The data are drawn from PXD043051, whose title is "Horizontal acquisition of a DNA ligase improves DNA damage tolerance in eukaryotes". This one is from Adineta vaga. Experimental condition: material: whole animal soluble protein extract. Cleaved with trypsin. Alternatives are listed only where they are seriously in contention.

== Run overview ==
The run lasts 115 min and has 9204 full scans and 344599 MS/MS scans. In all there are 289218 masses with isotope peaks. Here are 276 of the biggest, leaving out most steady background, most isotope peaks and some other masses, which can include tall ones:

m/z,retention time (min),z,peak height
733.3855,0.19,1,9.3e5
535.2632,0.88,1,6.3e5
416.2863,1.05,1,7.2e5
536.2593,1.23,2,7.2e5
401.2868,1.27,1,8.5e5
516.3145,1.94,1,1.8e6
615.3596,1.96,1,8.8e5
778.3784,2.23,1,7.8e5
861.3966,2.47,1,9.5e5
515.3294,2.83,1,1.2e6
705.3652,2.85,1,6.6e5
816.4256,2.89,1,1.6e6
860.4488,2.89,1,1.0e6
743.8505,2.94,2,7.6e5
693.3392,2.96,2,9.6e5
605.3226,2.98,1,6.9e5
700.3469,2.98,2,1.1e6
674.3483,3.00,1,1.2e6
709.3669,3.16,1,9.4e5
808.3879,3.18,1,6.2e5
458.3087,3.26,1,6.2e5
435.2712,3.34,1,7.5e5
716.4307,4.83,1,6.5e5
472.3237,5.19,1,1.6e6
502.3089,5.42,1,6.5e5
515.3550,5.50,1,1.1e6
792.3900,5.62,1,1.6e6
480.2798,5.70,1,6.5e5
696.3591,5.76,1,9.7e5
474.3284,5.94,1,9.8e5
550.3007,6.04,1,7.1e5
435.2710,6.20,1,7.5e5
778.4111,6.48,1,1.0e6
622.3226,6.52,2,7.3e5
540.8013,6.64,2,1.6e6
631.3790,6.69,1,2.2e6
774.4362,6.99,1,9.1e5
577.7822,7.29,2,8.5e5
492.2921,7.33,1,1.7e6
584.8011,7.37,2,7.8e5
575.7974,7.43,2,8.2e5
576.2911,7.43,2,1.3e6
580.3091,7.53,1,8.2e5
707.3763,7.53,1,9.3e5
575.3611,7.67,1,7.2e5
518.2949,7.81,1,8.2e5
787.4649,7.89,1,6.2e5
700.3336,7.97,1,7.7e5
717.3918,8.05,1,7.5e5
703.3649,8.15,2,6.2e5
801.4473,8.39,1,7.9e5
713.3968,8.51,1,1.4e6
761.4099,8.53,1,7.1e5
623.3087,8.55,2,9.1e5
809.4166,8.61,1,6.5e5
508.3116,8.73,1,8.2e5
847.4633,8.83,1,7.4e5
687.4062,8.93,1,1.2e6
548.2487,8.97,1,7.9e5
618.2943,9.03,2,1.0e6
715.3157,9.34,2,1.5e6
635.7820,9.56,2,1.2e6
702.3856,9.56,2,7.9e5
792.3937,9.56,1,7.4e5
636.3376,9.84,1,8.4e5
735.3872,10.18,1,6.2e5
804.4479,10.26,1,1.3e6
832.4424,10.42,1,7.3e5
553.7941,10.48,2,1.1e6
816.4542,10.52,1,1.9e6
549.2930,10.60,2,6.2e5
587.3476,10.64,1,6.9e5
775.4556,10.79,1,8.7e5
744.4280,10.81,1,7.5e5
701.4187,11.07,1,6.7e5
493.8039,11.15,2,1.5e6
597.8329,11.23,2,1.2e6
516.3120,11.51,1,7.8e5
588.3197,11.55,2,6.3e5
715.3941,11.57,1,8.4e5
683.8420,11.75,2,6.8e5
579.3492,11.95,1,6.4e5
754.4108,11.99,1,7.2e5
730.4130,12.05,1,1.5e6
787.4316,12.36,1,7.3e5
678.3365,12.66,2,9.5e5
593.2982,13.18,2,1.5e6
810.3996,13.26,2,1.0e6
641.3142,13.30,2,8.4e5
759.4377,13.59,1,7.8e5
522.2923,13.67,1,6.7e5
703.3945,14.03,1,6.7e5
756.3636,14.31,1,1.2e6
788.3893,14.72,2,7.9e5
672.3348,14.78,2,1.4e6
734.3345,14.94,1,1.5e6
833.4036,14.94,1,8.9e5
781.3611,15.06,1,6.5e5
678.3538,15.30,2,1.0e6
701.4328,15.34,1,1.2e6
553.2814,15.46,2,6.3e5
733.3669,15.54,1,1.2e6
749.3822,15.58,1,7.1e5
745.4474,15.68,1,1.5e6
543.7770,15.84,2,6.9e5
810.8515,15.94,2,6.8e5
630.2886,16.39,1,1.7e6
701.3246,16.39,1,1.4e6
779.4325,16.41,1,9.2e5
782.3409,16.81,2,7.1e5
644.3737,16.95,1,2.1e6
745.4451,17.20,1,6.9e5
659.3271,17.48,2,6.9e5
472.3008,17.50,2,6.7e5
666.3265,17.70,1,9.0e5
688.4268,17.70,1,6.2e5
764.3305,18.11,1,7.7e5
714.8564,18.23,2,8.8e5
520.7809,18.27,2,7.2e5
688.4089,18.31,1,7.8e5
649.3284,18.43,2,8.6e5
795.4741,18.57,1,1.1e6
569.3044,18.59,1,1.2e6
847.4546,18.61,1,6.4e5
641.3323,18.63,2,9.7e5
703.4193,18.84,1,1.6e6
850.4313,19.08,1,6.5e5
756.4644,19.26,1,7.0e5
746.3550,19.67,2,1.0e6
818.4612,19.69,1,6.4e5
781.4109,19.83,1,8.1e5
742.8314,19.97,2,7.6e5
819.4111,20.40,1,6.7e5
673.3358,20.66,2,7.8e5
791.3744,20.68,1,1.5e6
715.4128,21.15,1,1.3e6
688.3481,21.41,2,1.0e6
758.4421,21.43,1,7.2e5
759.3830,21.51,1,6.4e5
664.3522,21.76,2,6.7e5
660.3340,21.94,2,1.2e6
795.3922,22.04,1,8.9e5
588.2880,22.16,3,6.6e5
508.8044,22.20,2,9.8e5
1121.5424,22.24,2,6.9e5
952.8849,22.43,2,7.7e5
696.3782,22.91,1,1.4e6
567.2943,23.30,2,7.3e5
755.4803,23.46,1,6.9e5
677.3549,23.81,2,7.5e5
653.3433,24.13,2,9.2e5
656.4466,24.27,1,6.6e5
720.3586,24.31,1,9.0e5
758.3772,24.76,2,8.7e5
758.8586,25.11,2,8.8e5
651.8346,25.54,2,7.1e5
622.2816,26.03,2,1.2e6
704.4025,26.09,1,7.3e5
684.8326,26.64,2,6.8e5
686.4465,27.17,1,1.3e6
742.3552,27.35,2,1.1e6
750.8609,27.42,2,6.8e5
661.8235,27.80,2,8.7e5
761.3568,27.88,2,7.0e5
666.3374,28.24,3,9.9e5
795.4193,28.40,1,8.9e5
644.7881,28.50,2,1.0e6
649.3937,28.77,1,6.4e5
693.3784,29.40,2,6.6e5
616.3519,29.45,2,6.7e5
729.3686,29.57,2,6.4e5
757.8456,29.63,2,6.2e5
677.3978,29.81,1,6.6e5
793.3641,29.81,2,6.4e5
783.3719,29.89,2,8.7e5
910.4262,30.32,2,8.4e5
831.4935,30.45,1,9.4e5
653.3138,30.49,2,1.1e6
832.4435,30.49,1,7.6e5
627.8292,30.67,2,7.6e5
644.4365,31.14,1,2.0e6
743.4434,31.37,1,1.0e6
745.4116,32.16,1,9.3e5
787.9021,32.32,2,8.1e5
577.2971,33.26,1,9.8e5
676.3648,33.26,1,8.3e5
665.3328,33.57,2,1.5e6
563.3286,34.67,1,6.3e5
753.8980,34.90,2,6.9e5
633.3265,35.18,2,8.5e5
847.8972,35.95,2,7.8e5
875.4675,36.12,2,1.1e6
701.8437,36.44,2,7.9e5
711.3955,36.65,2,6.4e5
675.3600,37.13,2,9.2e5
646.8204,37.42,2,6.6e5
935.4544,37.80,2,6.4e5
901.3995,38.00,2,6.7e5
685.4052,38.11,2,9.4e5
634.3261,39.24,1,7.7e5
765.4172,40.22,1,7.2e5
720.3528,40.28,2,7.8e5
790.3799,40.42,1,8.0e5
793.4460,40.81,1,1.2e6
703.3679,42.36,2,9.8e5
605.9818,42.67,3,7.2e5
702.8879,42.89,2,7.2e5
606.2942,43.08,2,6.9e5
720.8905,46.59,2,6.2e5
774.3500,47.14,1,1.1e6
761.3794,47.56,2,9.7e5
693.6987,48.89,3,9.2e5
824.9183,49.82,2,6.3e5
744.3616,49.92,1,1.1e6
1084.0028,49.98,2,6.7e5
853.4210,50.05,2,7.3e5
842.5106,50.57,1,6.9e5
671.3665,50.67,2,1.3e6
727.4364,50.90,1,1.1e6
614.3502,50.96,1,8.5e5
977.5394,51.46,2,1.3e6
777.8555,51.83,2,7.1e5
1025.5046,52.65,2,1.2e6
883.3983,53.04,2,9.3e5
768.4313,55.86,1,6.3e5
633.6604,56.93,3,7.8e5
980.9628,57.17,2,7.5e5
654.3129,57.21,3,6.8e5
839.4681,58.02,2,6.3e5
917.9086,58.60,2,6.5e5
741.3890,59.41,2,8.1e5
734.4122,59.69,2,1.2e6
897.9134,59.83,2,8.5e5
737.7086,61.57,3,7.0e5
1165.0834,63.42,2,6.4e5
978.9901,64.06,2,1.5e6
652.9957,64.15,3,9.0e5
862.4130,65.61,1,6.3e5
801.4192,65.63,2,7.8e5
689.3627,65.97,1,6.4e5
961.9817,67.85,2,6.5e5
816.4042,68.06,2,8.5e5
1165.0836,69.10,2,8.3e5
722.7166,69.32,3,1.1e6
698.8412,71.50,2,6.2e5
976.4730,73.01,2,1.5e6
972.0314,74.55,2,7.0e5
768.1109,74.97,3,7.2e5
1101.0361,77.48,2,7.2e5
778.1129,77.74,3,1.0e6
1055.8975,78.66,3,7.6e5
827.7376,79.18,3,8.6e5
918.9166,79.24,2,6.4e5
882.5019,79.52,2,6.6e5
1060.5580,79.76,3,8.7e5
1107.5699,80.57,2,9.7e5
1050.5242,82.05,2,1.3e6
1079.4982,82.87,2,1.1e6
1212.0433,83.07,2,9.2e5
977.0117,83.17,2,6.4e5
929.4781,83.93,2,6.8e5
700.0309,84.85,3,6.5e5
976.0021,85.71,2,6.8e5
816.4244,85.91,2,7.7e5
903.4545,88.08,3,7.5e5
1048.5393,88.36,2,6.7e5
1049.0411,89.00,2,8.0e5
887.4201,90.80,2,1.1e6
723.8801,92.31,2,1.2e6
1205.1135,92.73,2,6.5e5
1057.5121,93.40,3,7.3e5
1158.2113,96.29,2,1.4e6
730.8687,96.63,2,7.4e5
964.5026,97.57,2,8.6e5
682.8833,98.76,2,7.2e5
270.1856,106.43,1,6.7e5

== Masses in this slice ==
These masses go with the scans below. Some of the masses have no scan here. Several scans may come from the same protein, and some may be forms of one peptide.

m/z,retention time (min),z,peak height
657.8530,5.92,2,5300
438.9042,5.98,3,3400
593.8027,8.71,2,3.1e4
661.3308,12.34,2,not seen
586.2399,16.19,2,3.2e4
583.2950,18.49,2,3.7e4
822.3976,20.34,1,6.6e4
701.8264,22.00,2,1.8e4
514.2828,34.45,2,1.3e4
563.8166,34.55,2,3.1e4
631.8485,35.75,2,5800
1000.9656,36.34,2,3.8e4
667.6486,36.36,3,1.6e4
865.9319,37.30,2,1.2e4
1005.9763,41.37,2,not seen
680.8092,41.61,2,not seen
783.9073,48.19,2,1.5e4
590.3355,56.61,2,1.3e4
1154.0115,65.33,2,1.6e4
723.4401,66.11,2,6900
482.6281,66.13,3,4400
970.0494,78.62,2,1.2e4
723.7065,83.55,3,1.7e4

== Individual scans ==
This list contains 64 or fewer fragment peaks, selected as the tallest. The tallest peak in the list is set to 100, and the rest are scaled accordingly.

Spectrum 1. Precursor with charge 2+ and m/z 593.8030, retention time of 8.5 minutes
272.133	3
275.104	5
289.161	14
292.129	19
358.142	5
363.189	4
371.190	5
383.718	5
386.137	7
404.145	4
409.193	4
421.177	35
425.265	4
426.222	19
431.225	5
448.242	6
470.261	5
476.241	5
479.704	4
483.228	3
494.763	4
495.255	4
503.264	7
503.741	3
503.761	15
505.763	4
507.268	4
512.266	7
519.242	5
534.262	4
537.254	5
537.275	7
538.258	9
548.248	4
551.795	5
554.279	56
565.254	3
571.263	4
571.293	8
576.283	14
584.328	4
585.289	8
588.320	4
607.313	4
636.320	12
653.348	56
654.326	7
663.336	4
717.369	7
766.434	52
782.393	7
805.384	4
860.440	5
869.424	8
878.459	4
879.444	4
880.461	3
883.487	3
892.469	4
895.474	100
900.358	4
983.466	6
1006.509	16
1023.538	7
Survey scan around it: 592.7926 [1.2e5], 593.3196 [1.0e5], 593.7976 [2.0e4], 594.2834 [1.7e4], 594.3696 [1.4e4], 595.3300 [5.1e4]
Call: YQELVQHNR (secure)
Fragment annotation: y2 = 289.16 | y3 = 426.22 | y4 = 554.28 | y5 = 653.35 | y6 = 766.43 | y6^2 = 383.72 | y7 = 895.47 | y7^2 = 448.24 | y8 = 1023.54 | y8^2 = 512.27 | b2 = 292.13 | b3 = 421.18 | b4 = 534.26 | y2-NH3 = 272.13 | y3-NH3 = 409.19 | y4-NH3 = 537.25 | y5-NH3 = 636.32 | y7-NH3 = 878.46 | y8-NH3 = 1006.51 | y8-H2O^2 = 503.26 | y8-NH3^2 = 503.76 | b2-NH3 = 275.10 | b3-NH3 = 404.15 | precursor-NH3^2 = 585.29 | int QEL = 371.19 | int QELV = 470.26

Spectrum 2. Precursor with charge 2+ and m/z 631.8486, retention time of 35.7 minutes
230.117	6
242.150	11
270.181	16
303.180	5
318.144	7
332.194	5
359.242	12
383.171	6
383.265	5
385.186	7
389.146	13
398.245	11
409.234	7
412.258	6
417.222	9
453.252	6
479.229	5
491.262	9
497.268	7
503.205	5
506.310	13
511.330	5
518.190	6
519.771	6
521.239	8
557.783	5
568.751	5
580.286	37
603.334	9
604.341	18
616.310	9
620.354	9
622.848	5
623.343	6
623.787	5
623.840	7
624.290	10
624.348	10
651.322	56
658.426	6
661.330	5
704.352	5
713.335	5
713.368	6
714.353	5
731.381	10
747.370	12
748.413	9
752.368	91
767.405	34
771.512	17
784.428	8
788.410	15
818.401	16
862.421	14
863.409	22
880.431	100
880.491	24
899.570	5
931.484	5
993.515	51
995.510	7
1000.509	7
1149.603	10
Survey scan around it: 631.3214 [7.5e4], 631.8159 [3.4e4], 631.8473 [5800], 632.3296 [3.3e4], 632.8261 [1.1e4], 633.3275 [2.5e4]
Call: IGVIQTAYANGR (secure)
Fragment annotation: y4 = 417.22 | y5 = 580.29 | y6 = 651.32 | y7 = 752.37 | y8 = 880.43 | y9 = 993.52 | y11 = 1149.60 | b3 = 270.18 | b4 = 383.27 | b5 = 511.33 | y8-H2O = 862.42 | y8-NH3 = 863.41 | precursor-H2O^2 = 622.85 | int QT = 230.12 | int IQ = 242.15

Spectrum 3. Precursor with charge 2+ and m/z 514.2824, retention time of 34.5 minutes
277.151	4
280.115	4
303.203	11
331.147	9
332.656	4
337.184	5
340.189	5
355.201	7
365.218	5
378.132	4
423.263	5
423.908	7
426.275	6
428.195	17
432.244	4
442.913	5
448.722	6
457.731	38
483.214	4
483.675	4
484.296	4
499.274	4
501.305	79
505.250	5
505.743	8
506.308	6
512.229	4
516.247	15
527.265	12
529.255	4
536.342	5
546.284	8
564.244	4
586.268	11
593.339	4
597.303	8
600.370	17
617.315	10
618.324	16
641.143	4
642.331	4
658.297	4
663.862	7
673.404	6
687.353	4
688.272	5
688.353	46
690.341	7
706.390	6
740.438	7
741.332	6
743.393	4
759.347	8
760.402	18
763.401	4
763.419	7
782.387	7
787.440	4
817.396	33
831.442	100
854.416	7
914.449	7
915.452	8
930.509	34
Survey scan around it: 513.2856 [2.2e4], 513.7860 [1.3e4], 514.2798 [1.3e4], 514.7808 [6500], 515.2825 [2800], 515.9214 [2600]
Call: PVAC[Carbamidomethyl]VPTGVK (secure)
Fragment annotation: y3 = 303.20 | y5 = 501.31 | y6 = 600.37 | y7 = 760.40 | y8 = 831.44 | y9 = 930.51 | b4 = 428.20 | b5 = 527.27 | b8 = 782.39 | a5 = 499.27 | int VPTG = 355.20

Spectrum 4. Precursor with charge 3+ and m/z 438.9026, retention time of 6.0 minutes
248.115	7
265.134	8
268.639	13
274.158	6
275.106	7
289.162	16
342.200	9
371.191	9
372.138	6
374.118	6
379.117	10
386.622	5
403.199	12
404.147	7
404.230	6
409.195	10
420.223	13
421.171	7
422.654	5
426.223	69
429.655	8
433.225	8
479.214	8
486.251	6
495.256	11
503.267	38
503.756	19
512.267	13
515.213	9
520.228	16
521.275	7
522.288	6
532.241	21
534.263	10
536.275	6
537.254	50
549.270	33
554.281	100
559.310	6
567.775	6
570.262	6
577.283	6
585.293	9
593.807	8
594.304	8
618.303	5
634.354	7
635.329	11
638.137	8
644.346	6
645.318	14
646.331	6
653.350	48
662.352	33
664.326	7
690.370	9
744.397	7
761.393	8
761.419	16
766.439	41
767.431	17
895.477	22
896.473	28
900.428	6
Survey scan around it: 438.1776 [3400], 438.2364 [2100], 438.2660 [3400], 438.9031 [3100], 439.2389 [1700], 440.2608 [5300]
Relative to scan 1, the neutral mass is about 128.09 Da heavier. Shared peaks include scan 1's y2, y3, y4, y5, y6, y7 and y8^2. Shifted by that mass: that scan's b2 to 420.22 (b3 here), b3 to 549.27 (b4 here), b4 to 662.35 (b5 here).
Call: KYQELVQHNR (secure)
Fragment annotation: y2 = 289.16 | y3 = 426.22 | y4 = 554.28 | y5 = 653.35 | y6 = 766.44 | y7 = 895.48 | y8^2 = 512.27 | y9^2 = 593.81 | b3 = 420.22 | b4 = 549.27 | b5 = 662.35 | b6 = 761.42 | y3-NH3 = 409.20 | y4-NH3 = 537.25 | y8-H2O^2 = 503.27 | y8-NH3^2 = 503.76 | y9-NH3^2 = 585.29 | b2-H2O = 274.16 | b3-NH3 = 403.20 | b4-NH3 = 532.24 | b5-H2O = 644.35 | b5-NH3 = 645.32 | b6-NH3 = 744.40 | a4 = 521.28 | a5 = 634.35 | precursor-NH3^3 = 433.23 | int ELV = 342.20 | int QEL = 371.19 | int YQE = 421.17 | y9^2 iso1 = 594.30

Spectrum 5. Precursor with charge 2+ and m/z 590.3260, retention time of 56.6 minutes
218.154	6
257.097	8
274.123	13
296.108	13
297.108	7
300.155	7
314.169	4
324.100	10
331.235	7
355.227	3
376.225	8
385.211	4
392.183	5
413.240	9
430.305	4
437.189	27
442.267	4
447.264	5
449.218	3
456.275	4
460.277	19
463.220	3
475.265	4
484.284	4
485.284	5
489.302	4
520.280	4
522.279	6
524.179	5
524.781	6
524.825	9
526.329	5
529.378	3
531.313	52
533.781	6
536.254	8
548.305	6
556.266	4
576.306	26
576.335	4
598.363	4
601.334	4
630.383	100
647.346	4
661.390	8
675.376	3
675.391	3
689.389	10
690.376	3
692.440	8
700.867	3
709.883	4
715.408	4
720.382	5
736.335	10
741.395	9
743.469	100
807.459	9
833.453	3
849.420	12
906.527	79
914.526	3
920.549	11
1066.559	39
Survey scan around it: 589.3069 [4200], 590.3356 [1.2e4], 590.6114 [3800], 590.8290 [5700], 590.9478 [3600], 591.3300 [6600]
Call: IC[Carbamidomethyl]YIVAELAK (secure)
Fragment annotation: y2 = 218.15 | y3 = 331.24 | y4 = 460.28 | y5 = 531.31 | y6 = 630.38 | y7 = 743.47 | y8 = 906.53 | y9 = 1066.56 | y9^2 = 533.78 | b2 = 274.12 | b3 = 437.19 | b6 = 720.38 | b7 = 849.42 | y4-H2O = 442.27 | y9-H2O^2 = 524.78 | int C[Carbamidomethyl]Y-CO = 296.11 | int VAE = 300.16 | int AEL = 314.17 | int C[Carbamidomethyl]Y = 324.10 | int YIV = 376.23 | int AELA = 385.21 | int IVAE = 413.24 | int YIVA = 447.26 | int C[Carbamidomethyl]YIV = 536.25

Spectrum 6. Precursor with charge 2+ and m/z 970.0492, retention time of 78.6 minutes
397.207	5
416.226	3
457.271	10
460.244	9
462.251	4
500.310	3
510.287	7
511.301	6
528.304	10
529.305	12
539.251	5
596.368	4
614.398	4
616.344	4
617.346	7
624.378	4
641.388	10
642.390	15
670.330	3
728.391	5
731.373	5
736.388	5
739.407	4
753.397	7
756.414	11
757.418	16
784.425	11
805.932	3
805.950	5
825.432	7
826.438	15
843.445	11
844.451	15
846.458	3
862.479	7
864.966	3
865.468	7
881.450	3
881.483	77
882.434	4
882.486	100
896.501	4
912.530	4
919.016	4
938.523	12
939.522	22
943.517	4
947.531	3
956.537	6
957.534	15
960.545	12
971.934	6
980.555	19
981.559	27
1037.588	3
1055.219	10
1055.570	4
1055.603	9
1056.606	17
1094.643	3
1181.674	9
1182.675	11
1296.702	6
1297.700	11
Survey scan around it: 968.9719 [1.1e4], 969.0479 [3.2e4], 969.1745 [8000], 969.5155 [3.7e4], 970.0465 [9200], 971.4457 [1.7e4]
Call: ELTAILDSHLKKHFER isolated at M+2 (uncertain)
Fragment annotation: b5 = 528.30 | b6 = 641.39 | b7 = 756.41 | b8 = 843.45 | b4-H2O = 397.21 | b5-H2O = 510.29 | b8-H2O = 825.43 | a5 = 500.31 | b5 iso1 = 529.31 | b6 iso1 = 642.39 | b7 iso1 = 757.42 | b8-H2O iso1 = 826.44 | b8 iso1 = 844.45

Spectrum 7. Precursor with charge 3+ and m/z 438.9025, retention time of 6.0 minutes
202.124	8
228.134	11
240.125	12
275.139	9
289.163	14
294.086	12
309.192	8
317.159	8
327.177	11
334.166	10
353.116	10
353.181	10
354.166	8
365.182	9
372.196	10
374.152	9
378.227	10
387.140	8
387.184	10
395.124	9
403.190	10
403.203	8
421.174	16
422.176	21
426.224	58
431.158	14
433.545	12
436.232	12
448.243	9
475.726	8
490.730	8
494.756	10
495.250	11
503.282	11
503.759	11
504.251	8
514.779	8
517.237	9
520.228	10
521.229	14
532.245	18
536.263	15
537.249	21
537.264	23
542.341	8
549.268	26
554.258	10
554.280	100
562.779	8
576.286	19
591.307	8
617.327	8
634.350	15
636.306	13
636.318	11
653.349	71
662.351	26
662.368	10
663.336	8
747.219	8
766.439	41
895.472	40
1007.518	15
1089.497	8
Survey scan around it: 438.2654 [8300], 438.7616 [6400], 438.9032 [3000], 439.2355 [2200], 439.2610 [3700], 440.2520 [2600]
Same precursor as scan 4 and at about the same time. The peaks in common include that scan's b4, b5, y2, y3, y4, y5, y6 and y7.
Call: KYQELVQHNR (secure)
Fragment annotation: y2 = 289.16 | y3 = 426.22 | y4 = 554.28 | y5 = 653.35 | y5^2 = 327.18 | y6 = 766.44 | y7 = 895.47 | y7^2 = 448.24 | b4 = 549.27 | b4^2 = 275.14 | b5 = 662.35 | y4-NH3 = 537.25 | y5-NH3 = 636.32 | y8-NH3^2 = 503.76 | b3-NH3 = 403.20 | b4-NH3 = 532.25 | b7-H2O^2 = 436.23 | int VQ = 228.13 | int YQE = 421.17

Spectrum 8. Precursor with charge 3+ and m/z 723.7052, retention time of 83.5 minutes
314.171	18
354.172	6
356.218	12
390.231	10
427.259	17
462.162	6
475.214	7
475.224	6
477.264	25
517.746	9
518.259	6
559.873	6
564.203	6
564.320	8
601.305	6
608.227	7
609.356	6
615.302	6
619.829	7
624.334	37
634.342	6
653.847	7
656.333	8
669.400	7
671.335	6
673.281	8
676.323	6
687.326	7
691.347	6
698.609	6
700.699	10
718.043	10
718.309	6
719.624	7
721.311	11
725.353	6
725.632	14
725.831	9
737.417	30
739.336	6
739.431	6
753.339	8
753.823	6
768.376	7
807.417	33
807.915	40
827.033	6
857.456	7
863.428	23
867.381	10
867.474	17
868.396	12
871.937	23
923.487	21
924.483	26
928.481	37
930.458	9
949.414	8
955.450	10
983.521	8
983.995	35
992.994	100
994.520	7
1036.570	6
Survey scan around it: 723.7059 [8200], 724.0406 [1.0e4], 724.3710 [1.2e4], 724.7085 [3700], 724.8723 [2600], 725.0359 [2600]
Call: AIEIEPDHEVLGELFSSVGK (secure)
Fragment annotation: y4 = 390.23 | y5 = 477.26 | y6 = 624.33 | y7 = 737.42 | y9 = 923.49 | y10 = 1036.57 | y15^2 = 807.42 | y16^2 = 871.94 | y17^2 = 928.48 | y18^2 = 992.99 | b3 = 314.17 | b4 = 427.26 | b7 = 768.38 | b9^2 = 517.75 | y16-NH3^2 = 863.43 | y18-H2O^2 = 984.00 | precursor-NH3^3 = 718.04 | int IEI = 356.22 | y15^2 iso1 = 807.92

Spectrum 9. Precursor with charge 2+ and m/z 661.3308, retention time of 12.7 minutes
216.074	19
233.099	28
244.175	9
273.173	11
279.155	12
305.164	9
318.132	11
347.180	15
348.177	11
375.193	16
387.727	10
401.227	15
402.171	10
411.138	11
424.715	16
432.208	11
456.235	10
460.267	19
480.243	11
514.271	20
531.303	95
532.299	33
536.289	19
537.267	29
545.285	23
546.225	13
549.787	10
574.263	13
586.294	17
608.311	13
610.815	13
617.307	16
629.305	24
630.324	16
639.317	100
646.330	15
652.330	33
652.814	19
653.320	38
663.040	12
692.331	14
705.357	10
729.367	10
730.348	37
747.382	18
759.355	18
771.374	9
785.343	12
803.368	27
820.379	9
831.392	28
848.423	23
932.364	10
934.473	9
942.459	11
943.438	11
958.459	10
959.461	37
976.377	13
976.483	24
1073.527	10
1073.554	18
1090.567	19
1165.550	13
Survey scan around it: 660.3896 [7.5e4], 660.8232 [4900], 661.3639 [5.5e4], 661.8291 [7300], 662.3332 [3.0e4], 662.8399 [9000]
Call: TMIQTTDAERR (secure)
Fragment annotation: y3 = 460.27 | y4 = 531.30 | y5 = 646.33 | y6 = 747.38 | y7 = 848.42 | y7^2 = 424.72 | y8 = 976.48 | y9^2 = 545.29 | y10^2 = 610.82 | b2 = 233.10 | b10^2 = 574.26 | y4-NH3 = 514.27 | y5-NH3 = 629.31 | y6-H2O = 729.37 | y6-NH3 = 730.35 | y7-NH3 = 831.39 | y8-H2O = 958.46 | y8-NH3 = 959.46 | y9-H2O^2 = 536.29 | b4-H2O = 456.24 | precursor-H2O^2 = 652.33 | precursor-NH3^2 = 652.81 | int TTD = 318.13

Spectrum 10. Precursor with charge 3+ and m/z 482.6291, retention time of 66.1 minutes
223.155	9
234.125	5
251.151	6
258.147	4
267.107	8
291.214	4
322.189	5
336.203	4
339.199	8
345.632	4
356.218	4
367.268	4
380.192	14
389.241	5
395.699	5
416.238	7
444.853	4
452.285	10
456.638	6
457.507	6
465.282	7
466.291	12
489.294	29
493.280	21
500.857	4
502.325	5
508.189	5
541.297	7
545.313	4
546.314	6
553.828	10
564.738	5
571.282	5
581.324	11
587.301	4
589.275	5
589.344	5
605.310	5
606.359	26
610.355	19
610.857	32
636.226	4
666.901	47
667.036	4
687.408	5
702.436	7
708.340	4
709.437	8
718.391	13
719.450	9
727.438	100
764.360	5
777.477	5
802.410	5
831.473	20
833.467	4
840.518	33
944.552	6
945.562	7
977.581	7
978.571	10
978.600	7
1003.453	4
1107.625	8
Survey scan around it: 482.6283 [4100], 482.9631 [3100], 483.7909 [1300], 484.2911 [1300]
Call: LLIEHLPQIIEK (secure)
Fragment annotation: y3 = 389.24 | y4 = 502.33 | y6 = 727.44 | y7 = 840.52 | y8 = 977.58 | y8^2 = 489.29 | y10^2 = 610.36 | y11^2 = 666.90 | b5 = 606.36 | b6 = 719.45 | b8 = 944.55 | y2-H2O = 258.15 | int HL-CO = 223.16 | int HL = 251.15 | int EH = 267.11 | int LIE = 356.22 | int IEH = 380.19 | int LPQI = 452.29 | int LIEH = 493.28

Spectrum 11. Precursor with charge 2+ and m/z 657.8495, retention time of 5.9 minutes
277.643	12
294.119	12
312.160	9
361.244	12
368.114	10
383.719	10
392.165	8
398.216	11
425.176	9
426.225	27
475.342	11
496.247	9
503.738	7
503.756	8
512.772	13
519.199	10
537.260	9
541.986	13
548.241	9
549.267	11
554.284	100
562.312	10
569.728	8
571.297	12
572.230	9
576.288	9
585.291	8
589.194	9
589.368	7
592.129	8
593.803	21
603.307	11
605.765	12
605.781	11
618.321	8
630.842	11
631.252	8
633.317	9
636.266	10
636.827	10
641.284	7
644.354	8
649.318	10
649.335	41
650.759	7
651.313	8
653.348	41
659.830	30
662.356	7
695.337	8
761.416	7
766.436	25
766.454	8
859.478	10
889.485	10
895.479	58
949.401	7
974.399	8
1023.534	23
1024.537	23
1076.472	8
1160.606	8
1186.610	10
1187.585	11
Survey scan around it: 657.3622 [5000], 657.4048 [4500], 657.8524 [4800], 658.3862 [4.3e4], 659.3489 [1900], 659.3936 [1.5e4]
The same neutral mass as scan 7, at another charge and at about the same time. The peaks in common include that scan's b4, b5, y3, y4, y5, y6 and y7.
Call: KYQELVQHNR (secure)
Fragment annotation: y3 = 426.23 | y4 = 554.28 | y5 = 653.35 | y6 = 766.44 | y6^2 = 383.72 | y7 = 895.48 | y8 = 1023.53 | y9 = 1186.61 | y9^2 = 593.80 | b4 = 549.27 | b5 = 662.36 | b6 = 761.42 | b7 = 889.49 | y4-NH3 = 537.26 | y8-NH3^2 = 503.76 | y9-NH3^2 = 585.29 | precursor-NH3^2 = 649.34 | y8 iso1 = 1024.54

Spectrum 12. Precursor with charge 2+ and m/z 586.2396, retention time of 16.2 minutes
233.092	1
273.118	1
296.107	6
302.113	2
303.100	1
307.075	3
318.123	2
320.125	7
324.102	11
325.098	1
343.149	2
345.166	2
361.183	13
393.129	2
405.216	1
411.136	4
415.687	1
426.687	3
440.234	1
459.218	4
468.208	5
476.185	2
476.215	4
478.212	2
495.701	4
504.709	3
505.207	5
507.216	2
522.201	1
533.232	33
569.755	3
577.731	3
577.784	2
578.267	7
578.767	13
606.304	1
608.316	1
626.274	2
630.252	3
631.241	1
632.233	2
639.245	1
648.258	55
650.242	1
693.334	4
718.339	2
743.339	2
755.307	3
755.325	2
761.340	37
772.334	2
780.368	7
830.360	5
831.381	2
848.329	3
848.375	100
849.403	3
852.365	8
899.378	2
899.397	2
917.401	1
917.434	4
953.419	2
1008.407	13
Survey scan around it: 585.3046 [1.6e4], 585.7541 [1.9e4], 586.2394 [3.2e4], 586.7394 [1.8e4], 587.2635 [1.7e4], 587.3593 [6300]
Call: YC[Carbamidomethyl]SIDGDADR (secure)
Fragment annotation: y3 = 361.18 | y4 = 476.22 | y5 = 533.23 | y6 = 648.26 | y7 = 761.34 | y8 = 848.38 | y9 = 1008.41 | y9^2 = 504.71 | b2 = 324.10 | b3 = 411.14 | b5 = 639.25 | y2-NH3 = 273.12 | y6-H2O = 630.25 | y7-H2O = 743.34 | y8-H2O = 830.36 | y8-H2O^2 = 415.69 | y9-H2O^2 = 495.70 | a2 = 296.11 | precursor-NH3^2 = 577.73 | int C[Carbamidomethyl]SID = 476.19
Probable second peptide in the scan: GC[Carbamidomethyl]TPESC[Carbamidomethyl]GFR [z=2] - y5 = 626.27 | b6 = 632.23 | y7 = 852.37 | y8 = 953.42

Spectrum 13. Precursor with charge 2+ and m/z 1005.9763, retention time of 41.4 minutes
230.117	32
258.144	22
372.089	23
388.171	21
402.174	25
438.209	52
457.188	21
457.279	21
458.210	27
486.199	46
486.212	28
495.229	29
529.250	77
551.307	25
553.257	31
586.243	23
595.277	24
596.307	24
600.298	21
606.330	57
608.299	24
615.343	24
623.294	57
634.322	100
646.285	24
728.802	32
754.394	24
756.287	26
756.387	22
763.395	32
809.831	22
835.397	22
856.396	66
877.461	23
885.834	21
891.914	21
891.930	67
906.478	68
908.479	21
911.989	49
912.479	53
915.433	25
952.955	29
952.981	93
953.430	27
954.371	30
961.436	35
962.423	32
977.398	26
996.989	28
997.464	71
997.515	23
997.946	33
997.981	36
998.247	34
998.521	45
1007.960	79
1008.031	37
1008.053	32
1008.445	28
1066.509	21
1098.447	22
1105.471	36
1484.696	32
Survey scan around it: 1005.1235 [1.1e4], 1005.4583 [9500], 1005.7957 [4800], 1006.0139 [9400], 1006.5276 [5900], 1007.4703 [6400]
Call: TQAHGGAALVNFAEDC[Carbamidomethyl]PPR (favoured)
Fragment annotation: y4 = 529.25 | y9 = 1105.47 | b2 = 230.12 | b4 = 438.21 | b5 = 495.23 | b7 = 623.29 | b10 = 906.48 | precursor-NH3^2 = 997.46

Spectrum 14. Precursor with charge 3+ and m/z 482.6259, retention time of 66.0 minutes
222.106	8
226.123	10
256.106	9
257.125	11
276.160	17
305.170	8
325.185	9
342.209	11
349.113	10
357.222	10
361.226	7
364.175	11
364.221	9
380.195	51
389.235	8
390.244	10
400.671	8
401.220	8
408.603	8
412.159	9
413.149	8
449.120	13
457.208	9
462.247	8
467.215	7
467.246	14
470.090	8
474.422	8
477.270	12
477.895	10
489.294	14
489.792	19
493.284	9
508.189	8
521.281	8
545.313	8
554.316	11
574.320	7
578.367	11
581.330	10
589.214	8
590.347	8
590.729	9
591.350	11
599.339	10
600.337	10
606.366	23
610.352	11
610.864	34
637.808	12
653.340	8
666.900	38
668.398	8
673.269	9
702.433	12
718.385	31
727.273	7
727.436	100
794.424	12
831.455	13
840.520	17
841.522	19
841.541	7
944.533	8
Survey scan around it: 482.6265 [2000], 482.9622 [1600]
Same precursor as scan 10 and at about the same time. The peaks in common include that scan's b5, y3, y6, y7, y8^2, y10^2 and y11^2.
Call: LLIEHLPQIIEK (probable)
Fragment annotation: y2 = 276.16 | y3 = 389.24 | y6 = 727.44 | y6^2 = 364.22 | y7 = 840.52 | y8^2 = 489.29 | y10^2 = 610.35 | y11^2 = 666.90 | b5 = 606.37 | a5 = 578.37 | int IEH = 380.20 | int PQIIE = 581.33

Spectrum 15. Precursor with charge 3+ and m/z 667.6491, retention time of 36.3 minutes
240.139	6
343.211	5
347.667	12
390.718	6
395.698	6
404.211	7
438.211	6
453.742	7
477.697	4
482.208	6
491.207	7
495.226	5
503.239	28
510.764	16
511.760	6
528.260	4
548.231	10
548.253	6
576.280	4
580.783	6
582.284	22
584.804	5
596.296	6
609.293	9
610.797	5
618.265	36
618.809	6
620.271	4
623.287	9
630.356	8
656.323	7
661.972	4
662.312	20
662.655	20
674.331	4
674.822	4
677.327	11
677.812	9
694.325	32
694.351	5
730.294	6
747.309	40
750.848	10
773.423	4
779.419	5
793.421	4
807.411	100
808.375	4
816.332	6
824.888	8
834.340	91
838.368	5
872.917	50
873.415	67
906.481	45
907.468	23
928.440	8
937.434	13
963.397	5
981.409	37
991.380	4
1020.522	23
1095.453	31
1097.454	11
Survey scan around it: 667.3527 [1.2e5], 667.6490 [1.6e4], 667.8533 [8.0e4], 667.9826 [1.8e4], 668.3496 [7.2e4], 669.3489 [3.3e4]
Call: TQAHGGAALVNFSEDC[Carbamidomethyl]PAR (secure)
Fragment annotation: y3 = 343.21 | y4 = 503.24 | y5 = 618.27 | y6 = 747.31 | y7 = 834.34 | y8 = 981.41 | y8^2 = 491.21 | y9 = 1095.45 | y9^2 = 548.23 | b4 = 438.21 | b5 = 495.23 | b7 = 623.29 | b8 = 694.33 | b8^2 = 347.67 | b9 = 807.41 | b9^2 = 404.21 | b10 = 906.48 | b10^2 = 453.74 | b11 = 1020.52 | b11^2 = 510.76 | y7-H2O = 816.33 | y8-H2O = 963.40 | y8-H2O^2 = 482.21 | b9-NH3^2 = 395.70 | b13-H2O^2 = 618.81 | a9 = 779.42 | precursor-NH3^3 = 661.97

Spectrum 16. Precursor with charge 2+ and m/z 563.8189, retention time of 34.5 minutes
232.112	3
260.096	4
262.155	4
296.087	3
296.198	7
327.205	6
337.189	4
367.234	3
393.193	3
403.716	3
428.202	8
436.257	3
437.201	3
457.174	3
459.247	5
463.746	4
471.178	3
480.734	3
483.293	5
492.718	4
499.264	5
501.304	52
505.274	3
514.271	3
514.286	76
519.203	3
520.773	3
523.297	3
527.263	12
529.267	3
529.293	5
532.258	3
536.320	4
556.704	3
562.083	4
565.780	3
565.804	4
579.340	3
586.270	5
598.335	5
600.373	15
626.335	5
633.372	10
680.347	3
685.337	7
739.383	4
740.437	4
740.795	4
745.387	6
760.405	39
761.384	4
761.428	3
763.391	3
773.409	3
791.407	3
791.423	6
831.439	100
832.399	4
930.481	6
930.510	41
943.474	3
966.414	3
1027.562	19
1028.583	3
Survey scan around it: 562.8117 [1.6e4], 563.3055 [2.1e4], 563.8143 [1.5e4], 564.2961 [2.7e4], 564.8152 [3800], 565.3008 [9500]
Compared with scan 3, the neutral mass is about 99.07 Da heavier. Recurring here: that scan's y5, y6, y7, y8 and y9. Moved by the same mass: scan 3's b4 to 527.26 (b5 here), b5 to 626.34 (b6 here).
Call: VPVAC[Carbamidomethyl]VPTGVK (secure)
Fragment annotation: y5 = 501.30 | y6 = 600.37 | y7 = 760.41 | y8 = 831.44 | y9 = 930.51 | y10 = 1027.56 | y10^2 = 514.29 | b3 = 296.20 | b4 = 367.23 | b5 = 527.26 | b6 = 626.34 | y5-H2O = 483.29 | y10-H2O^2 = 505.27 | a6 = 598.34

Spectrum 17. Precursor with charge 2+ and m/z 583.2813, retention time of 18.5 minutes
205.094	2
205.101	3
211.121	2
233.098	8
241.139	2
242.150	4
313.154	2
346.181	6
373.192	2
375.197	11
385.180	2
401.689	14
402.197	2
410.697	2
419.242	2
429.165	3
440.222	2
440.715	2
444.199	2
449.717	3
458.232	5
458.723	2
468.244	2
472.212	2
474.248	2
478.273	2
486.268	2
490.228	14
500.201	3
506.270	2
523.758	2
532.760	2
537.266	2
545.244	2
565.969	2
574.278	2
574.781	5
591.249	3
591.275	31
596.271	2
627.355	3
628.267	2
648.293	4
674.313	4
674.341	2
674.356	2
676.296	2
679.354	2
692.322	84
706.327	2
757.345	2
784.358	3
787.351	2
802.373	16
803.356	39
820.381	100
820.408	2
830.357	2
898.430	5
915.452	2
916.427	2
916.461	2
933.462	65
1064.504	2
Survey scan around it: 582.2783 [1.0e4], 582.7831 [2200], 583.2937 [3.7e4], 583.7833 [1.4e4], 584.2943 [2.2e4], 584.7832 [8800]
Against scan 9, the neutral mass is about 156.10 Da lighter. Recurring here: that scan's b2. Shifted by that mass: that scan's y4 to 375.20 (y3 here), y5 to 490.23 (y4 here), y6 to 591.28 (y5 here), y7 to 692.32 (y6 here), y8 to 820.38 (y7 here).
Call: TMIQTTDAER (secure)
Fragment annotation: y3 = 375.20 | y4 = 490.23 | y5 = 591.28 | y6 = 692.32 | y7 = 820.38 | y7^2 = 410.70 | y8 = 933.46 | y9 = 1064.50 | y9^2 = 532.76 | b2 = 233.10 | b3 = 346.18 | b4 = 474.25 | y4-H2O = 472.21 | y6-H2O = 674.31 | y7-H2O = 802.37 | y7-NH3 = 803.36 | y7-H2O^2 = 401.69 | y8-H2O = 915.45 | y8-NH3 = 916.43 | y8-H2O^2 = 458.23 | y8-NH3^2 = 458.72 | y9-H2O^2 = 523.76 | a2 = 205.10 | precursor-H2O^2 = 574.28 | int IQ = 242.15 | int MIQ = 373.19 | y8-H2O iso1 = 916.46

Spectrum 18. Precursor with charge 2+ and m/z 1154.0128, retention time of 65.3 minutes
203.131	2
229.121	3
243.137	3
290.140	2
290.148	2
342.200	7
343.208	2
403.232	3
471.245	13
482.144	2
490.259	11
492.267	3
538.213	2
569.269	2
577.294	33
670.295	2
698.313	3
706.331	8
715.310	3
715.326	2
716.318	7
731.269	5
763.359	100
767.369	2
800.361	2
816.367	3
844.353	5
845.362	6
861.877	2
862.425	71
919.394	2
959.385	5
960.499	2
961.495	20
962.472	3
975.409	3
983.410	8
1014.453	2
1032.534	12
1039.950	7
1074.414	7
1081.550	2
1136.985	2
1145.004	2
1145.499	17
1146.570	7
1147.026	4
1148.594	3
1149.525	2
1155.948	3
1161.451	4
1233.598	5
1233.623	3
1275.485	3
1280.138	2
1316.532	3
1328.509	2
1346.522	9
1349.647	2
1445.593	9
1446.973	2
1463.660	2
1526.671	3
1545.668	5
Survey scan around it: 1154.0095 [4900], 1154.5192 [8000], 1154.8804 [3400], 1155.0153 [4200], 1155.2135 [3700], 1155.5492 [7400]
Call: DIIEDEEDDSNAVVGESSLDR (secure)
Fragment annotation: y2 = 290.15 | y3 = 403.23 | y4 = 490.26 | y5 = 577.29 | y6 = 706.33 | y7 = 763.36 | y8 = 862.43 | y9 = 961.50 | y10 = 1032.53 | y11 = 1146.57 | y12 = 1233.60 | y14 = 1463.66 | y18^2 = 983.41 | y19^2 = 1039.95 | b2 = 229.12 | b3 = 342.20 | b4 = 471.25 | b6 = 715.31 | b7 = 844.35 | b8 = 959.39 | b9 = 1074.41 | b10 = 1161.45 | b11 = 1275.49 | b12 = 1346.52 | b13 = 1445.59 | b12-H2O = 1328.51 | b14-H2O = 1526.67 | a7 = 816.37 | precursor-H2O^2 = 1145.00 | precursor-NH3^2 = 1145.50

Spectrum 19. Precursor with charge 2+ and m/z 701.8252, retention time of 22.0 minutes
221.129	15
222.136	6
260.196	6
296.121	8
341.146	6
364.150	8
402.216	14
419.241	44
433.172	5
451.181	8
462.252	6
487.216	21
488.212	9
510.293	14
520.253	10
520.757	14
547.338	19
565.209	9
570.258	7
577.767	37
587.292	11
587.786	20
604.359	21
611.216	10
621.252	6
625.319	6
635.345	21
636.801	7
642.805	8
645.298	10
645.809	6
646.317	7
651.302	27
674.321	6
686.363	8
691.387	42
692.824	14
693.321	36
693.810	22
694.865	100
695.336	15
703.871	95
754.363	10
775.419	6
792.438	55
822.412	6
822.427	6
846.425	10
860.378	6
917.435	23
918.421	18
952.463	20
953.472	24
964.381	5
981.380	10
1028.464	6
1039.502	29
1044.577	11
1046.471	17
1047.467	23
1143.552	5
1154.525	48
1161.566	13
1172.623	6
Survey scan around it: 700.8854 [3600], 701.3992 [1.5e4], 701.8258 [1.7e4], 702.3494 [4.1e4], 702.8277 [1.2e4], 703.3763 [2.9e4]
Call: TFDSC[Carbamidomethyl]TSGKPFR (secure)
Fragment annotation: y3 = 419.24 | y4 = 547.34 | y5 = 604.36 | y6 = 691.39 | y7 = 792.44 | y8 = 952.46 | y9 = 1039.50 | y9^2 = 520.25 | y10 = 1154.53 | y10^2 = 577.77 | y11^2 = 651.30 | b3 = 364.15 | b4 = 451.18 | b5 = 611.22 | y3-NH3 = 402.22 | y7-NH3 = 775.42 | b4-H2O = 433.17 | a2 = 221.13 | precursor-H2O^2 = 692.82 | precursor-NH3^2 = 693.32 | y8 iso1 = 953.47
Probable second peptide in the scan: NDKEYEDSYLK [z=2] - y2 = 260.20 | b4 = 487.22 | y4 = 510.29 | y5 = 625.32 | y6 = 754.36 | b8 = 981.38 | y8 = 1046.47

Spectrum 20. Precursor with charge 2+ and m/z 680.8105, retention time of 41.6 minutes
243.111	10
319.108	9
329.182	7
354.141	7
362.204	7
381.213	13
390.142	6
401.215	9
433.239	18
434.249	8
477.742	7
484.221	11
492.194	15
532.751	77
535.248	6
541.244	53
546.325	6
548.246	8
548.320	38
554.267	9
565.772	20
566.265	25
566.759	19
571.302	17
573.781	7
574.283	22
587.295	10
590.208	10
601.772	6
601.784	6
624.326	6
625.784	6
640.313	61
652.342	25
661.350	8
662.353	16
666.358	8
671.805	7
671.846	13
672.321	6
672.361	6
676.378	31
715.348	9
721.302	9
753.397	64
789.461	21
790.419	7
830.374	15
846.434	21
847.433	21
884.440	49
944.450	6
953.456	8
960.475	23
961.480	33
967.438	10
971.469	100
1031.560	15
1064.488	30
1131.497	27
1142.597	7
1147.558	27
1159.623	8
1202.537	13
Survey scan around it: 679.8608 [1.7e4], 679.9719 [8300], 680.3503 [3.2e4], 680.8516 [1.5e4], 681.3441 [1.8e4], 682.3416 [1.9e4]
Call: ASAC[Carbamidomethyl]SMLVC[Carbamidomethyl]YAK (secure)
Fragment annotation: y3 = 381.21 | y4 = 541.24 | y5 = 640.31 | y6 = 753.40 | y7 = 884.44 | y8 = 971.47 | y9 = 1131.50 | y10 = 1202.54 | y10^2 = 601.77 | b4 = 390.14 | b7 = 721.30 | y8-H2O = 953.46 | b6-H2O = 590.21 | precursor-H2O^2 = 671.81 | int SAC[Carbamidomethyl] = 319.11 | int C[Carbamidomethyl]SML = 492.19
Probable second peptide in the scan: IVWNGQDLATNK [z=2] - y3 = 362.20 | y4 = 433.24 | y5 = 546.33 | y6 = 661.35 | y8 = 846.43 | y9 = 960.48

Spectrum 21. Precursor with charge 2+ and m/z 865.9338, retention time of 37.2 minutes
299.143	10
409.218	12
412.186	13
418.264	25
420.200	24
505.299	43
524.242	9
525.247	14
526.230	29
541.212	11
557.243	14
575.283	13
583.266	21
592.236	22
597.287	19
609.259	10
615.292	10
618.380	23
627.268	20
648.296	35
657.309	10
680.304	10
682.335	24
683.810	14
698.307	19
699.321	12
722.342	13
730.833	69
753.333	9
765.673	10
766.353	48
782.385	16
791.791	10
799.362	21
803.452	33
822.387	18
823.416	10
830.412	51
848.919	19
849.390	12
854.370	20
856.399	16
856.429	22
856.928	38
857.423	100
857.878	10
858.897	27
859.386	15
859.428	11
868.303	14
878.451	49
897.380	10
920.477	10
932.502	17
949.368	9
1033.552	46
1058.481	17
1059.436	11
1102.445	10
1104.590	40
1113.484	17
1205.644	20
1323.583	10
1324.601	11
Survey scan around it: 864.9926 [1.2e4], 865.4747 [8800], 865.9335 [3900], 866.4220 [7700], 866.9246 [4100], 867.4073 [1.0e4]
Call: S[Dehydrated]VENNTATENAISAVTK (uncertain) / SVE[Dehydrated]NNTATENAISAVTK (outside chance)
The peaks do not settle the modification site.
Fragment annotation for the first candidate: y4 = 418.26 | y5 = 505.30 | y6 = 618.38 | y8 = 803.45 | y9 = 932.50 | y10 = 1033.55 | y11 = 1104.59 | y12 = 1205.64 | b4 = 412.19 | b5 = 526.23 | b6 = 627.27 | b7 = 698.31 | b8 = 799.36 | b11 = 1113.48 | b6-H2O = 609.26 | b7-H2O = 680.30 | precursor-H2O^2 = 856.93 | precursor-NH3^2 = 857.42

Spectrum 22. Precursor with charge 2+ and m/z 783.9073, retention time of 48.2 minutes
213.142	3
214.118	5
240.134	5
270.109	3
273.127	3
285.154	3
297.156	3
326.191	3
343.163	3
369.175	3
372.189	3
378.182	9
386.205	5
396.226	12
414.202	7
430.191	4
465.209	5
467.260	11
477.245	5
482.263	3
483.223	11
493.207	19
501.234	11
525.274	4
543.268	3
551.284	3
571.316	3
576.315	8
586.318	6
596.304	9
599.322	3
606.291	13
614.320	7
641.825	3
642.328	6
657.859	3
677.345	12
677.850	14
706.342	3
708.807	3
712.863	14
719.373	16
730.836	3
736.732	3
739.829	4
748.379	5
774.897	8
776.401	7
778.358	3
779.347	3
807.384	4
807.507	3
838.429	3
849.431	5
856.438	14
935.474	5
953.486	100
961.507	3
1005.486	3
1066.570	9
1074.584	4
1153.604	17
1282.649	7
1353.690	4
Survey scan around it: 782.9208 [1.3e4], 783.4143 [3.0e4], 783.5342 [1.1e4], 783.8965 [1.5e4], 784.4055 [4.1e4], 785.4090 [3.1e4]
Call: AAAAESLPHLLDC[Carbamidomethyl]AK (secure)
Fragment annotation: y3 = 378.18 | y4 = 493.21 | y5 = 606.29 | y6 = 719.37 | y7 = 856.44 | y8 = 953.49 | y8^2 = 477.25 | y9 = 1066.57 | y10 = 1153.60 | y11 = 1282.65 | y11^2 = 641.83 | y12 = 1353.69 | y12^2 = 677.35 | y13^2 = 712.86 | y14^2 = 748.38 | b3 = 214.12 | b4 = 285.15 | b5 = 414.20 | b6 = 501.23 | b7 = 614.32 | b10 = 961.51 | b11 = 1074.58 | y7-H2O = 838.43 | y8-H2O = 935.47 | y9-NH3^2 = 525.27 | b6-H2O = 483.22 | b7-H2O = 596.30 | b12-H2O^2 = 586.32 | a5 = 386.21 | precursor-H2O^2 = 774.90 | int AAAE = 343.16 | int PHLLD = 576.32 | y12^2 iso1 = 677.85

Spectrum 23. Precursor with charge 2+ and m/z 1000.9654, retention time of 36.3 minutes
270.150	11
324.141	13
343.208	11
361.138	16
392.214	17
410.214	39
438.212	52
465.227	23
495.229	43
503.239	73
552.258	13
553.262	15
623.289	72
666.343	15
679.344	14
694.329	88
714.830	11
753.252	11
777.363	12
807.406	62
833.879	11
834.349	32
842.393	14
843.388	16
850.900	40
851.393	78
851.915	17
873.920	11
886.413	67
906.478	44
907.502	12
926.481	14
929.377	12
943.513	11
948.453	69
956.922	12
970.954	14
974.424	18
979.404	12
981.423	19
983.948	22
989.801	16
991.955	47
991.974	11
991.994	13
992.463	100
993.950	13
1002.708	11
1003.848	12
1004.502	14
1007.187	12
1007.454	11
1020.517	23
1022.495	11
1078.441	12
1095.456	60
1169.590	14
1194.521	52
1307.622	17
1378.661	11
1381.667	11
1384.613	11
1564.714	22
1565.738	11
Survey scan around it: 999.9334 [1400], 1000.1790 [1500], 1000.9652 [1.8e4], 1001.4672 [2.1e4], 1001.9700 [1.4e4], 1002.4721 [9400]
Same neutral mass as scan 15, in a different charge state and at about the same time. Recurring here: scan 15's b9, b10, b11, y3, y4, y7, y8 and y9.
Call: TQAHGGAALVNFSEDC[Carbamidomethyl]PAR (secure)
Fragment annotation: y3 = 343.21 | y4 = 503.24 | y7 = 834.35 | y8 = 981.42 | y9 = 1095.46 | y10 = 1194.52 | y11 = 1307.62 | y12 = 1378.66 | y16^2 = 850.90 | y17^2 = 886.41 | b4 = 438.21 | b5 = 495.23 | b6 = 552.26 | b7 = 623.29 | b8 = 694.33 | b9 = 807.41 | b10 = 906.48 | b11 = 1020.52 | y9-NH3 = 1078.44 | y16-NH3^2 = 842.39 | a4 = 410.21 | precursor-H2O^2 = 991.96 | precursor-NH3^2 = 992.46

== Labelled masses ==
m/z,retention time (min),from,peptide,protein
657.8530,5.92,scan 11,KYQELVQHNR,a variant or close relative of IPO4/5-like TPR repeats domain-containing protein (A0A815R0P1)
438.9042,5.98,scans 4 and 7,KYQELVQHNR,a variant or close relative of IPO4/5-like TPR repeats domain-containing protein (A0A815R0P1)
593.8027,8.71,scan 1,YQELVQHNR,a variant or close relative of IPO4/5-like TPR repeats domain-containing protein (A0A815R0P1)
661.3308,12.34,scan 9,TMIQTTDAERR,Phosphoacetylglucosamine mutase (A0A814SB81)
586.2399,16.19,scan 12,YC[Carbamidomethyl]SIDGDADR,Phosphoacetylglucosamine mutase (A0A814SB81)
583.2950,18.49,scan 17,TMIQTTDAER,Phosphoacetylglucosamine mutase (A0A814SB81)
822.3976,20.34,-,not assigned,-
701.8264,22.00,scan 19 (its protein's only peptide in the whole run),TFDSC[Carbamidomethyl]TSGKPFR,FK506-binding protein (A0A815BHS3) (rests on one peptide)
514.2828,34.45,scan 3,PVAC[Carbamidomethyl]VPTGVK,Phosphoacetylglucosamine mutase (A0A814SB81)
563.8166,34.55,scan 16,VPVAC[Carbamidomethyl]VPTGVK,Phosphoacetylglucosamine mutase (A0A814SB81)
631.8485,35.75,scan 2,IGVIQTAYANGR,Phosphoacetylglucosamine mutase (A0A814SB81)
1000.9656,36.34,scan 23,TQAHGGAALVNFSEDC[Carbamidomethyl]PAR,a variant or close relative of IPO4/5-like TPR repeats domain-containing protein (A0A815R0P1)
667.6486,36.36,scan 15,TQAHGGAALVNFSEDC[Carbamidomethyl]PAR,a variant or close relative of IPO4/5-like TPR repeats domain-containing protein (A0A815R0P1)
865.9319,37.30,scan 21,S[Dehydrated]VENNTATENAISAVTK (site uncertain),a variant or close relative of IPO4/5-like TPR repeats domain-containing protein (A0A815R0P1)
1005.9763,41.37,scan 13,TQAHGGAALVNFAEDC[Carbamidomethyl]PPR (uncertain),"a variant or close relative of IPO4/5-like TPR repeats domain-containing protein (A0A815R0P1), if the peptide is right"
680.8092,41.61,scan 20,ASAC[Carbamidomethyl]SMLVC[Carbamidomethyl]YAK,a variant or close relative of IPO4/5-like TPR repeats domain-containing protein (A0A815R0P1)
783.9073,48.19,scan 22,AAAAESLPHLLDC[Carbamidomethyl]AK,a variant or close relative of IPO4/5-like TPR repeats domain-containing protein (A0A815R0P1)
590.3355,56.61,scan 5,IC[Carbamidomethyl]YIVAELAK,a variant or close relative of IPO4/5-like TPR repeats domain-containing protein (A0A815R0P1)
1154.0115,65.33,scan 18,DIIEDEEDDSNAVVGESSLDR,a variant or close relative of IPO4/5-like TPR repeats domain-containing protein (A0A815R0P1)
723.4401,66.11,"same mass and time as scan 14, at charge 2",LLIEHLPQIIEK,a variant or close relative of IPO4/5-like TPR repeats domain-containing protein (A0A815R0P1)
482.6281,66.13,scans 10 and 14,LLIEHLPQIIEK,a variant or close relative of IPO4/5-like TPR repeats domain-containing protein (A0A815R0P1)
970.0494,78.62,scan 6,ELTAILDSHLKKHFER isolated at M+2 (uncertain),"a variant or close relative of IPO4/5-like TPR repeats domain-containing protein (A0A815R0P1), if the peptide is right"
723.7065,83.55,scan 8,AIEIEPDHEVLGELFSSVGK,a variant or close relative of IPO4/5-like TPR repeats domain-containing protein (A0A815R0P1)

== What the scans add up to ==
- Scans 1, 4, 5, 7, 8, 10, 11, 14, 15, 18, 20, 21, 22 and 23: 10 peptides of IPO4/5-like TPR repeats domain-containing protein (BJG266_LOCUS26840, A0A815R0P1, Adineta steineri) or of its close relatives. Scans 6 and 13 may belong here too.
- Scans 2, 3, 9, 12, 16 and 17: 6 peptides of Phosphoacetylglucosamine mutase (EDS130_LOCUS26697, A0A814SB81, Adineta ricciae). These scans cover residues 276-285, 328-339, 350-360 and 468-478 of its 540 residues.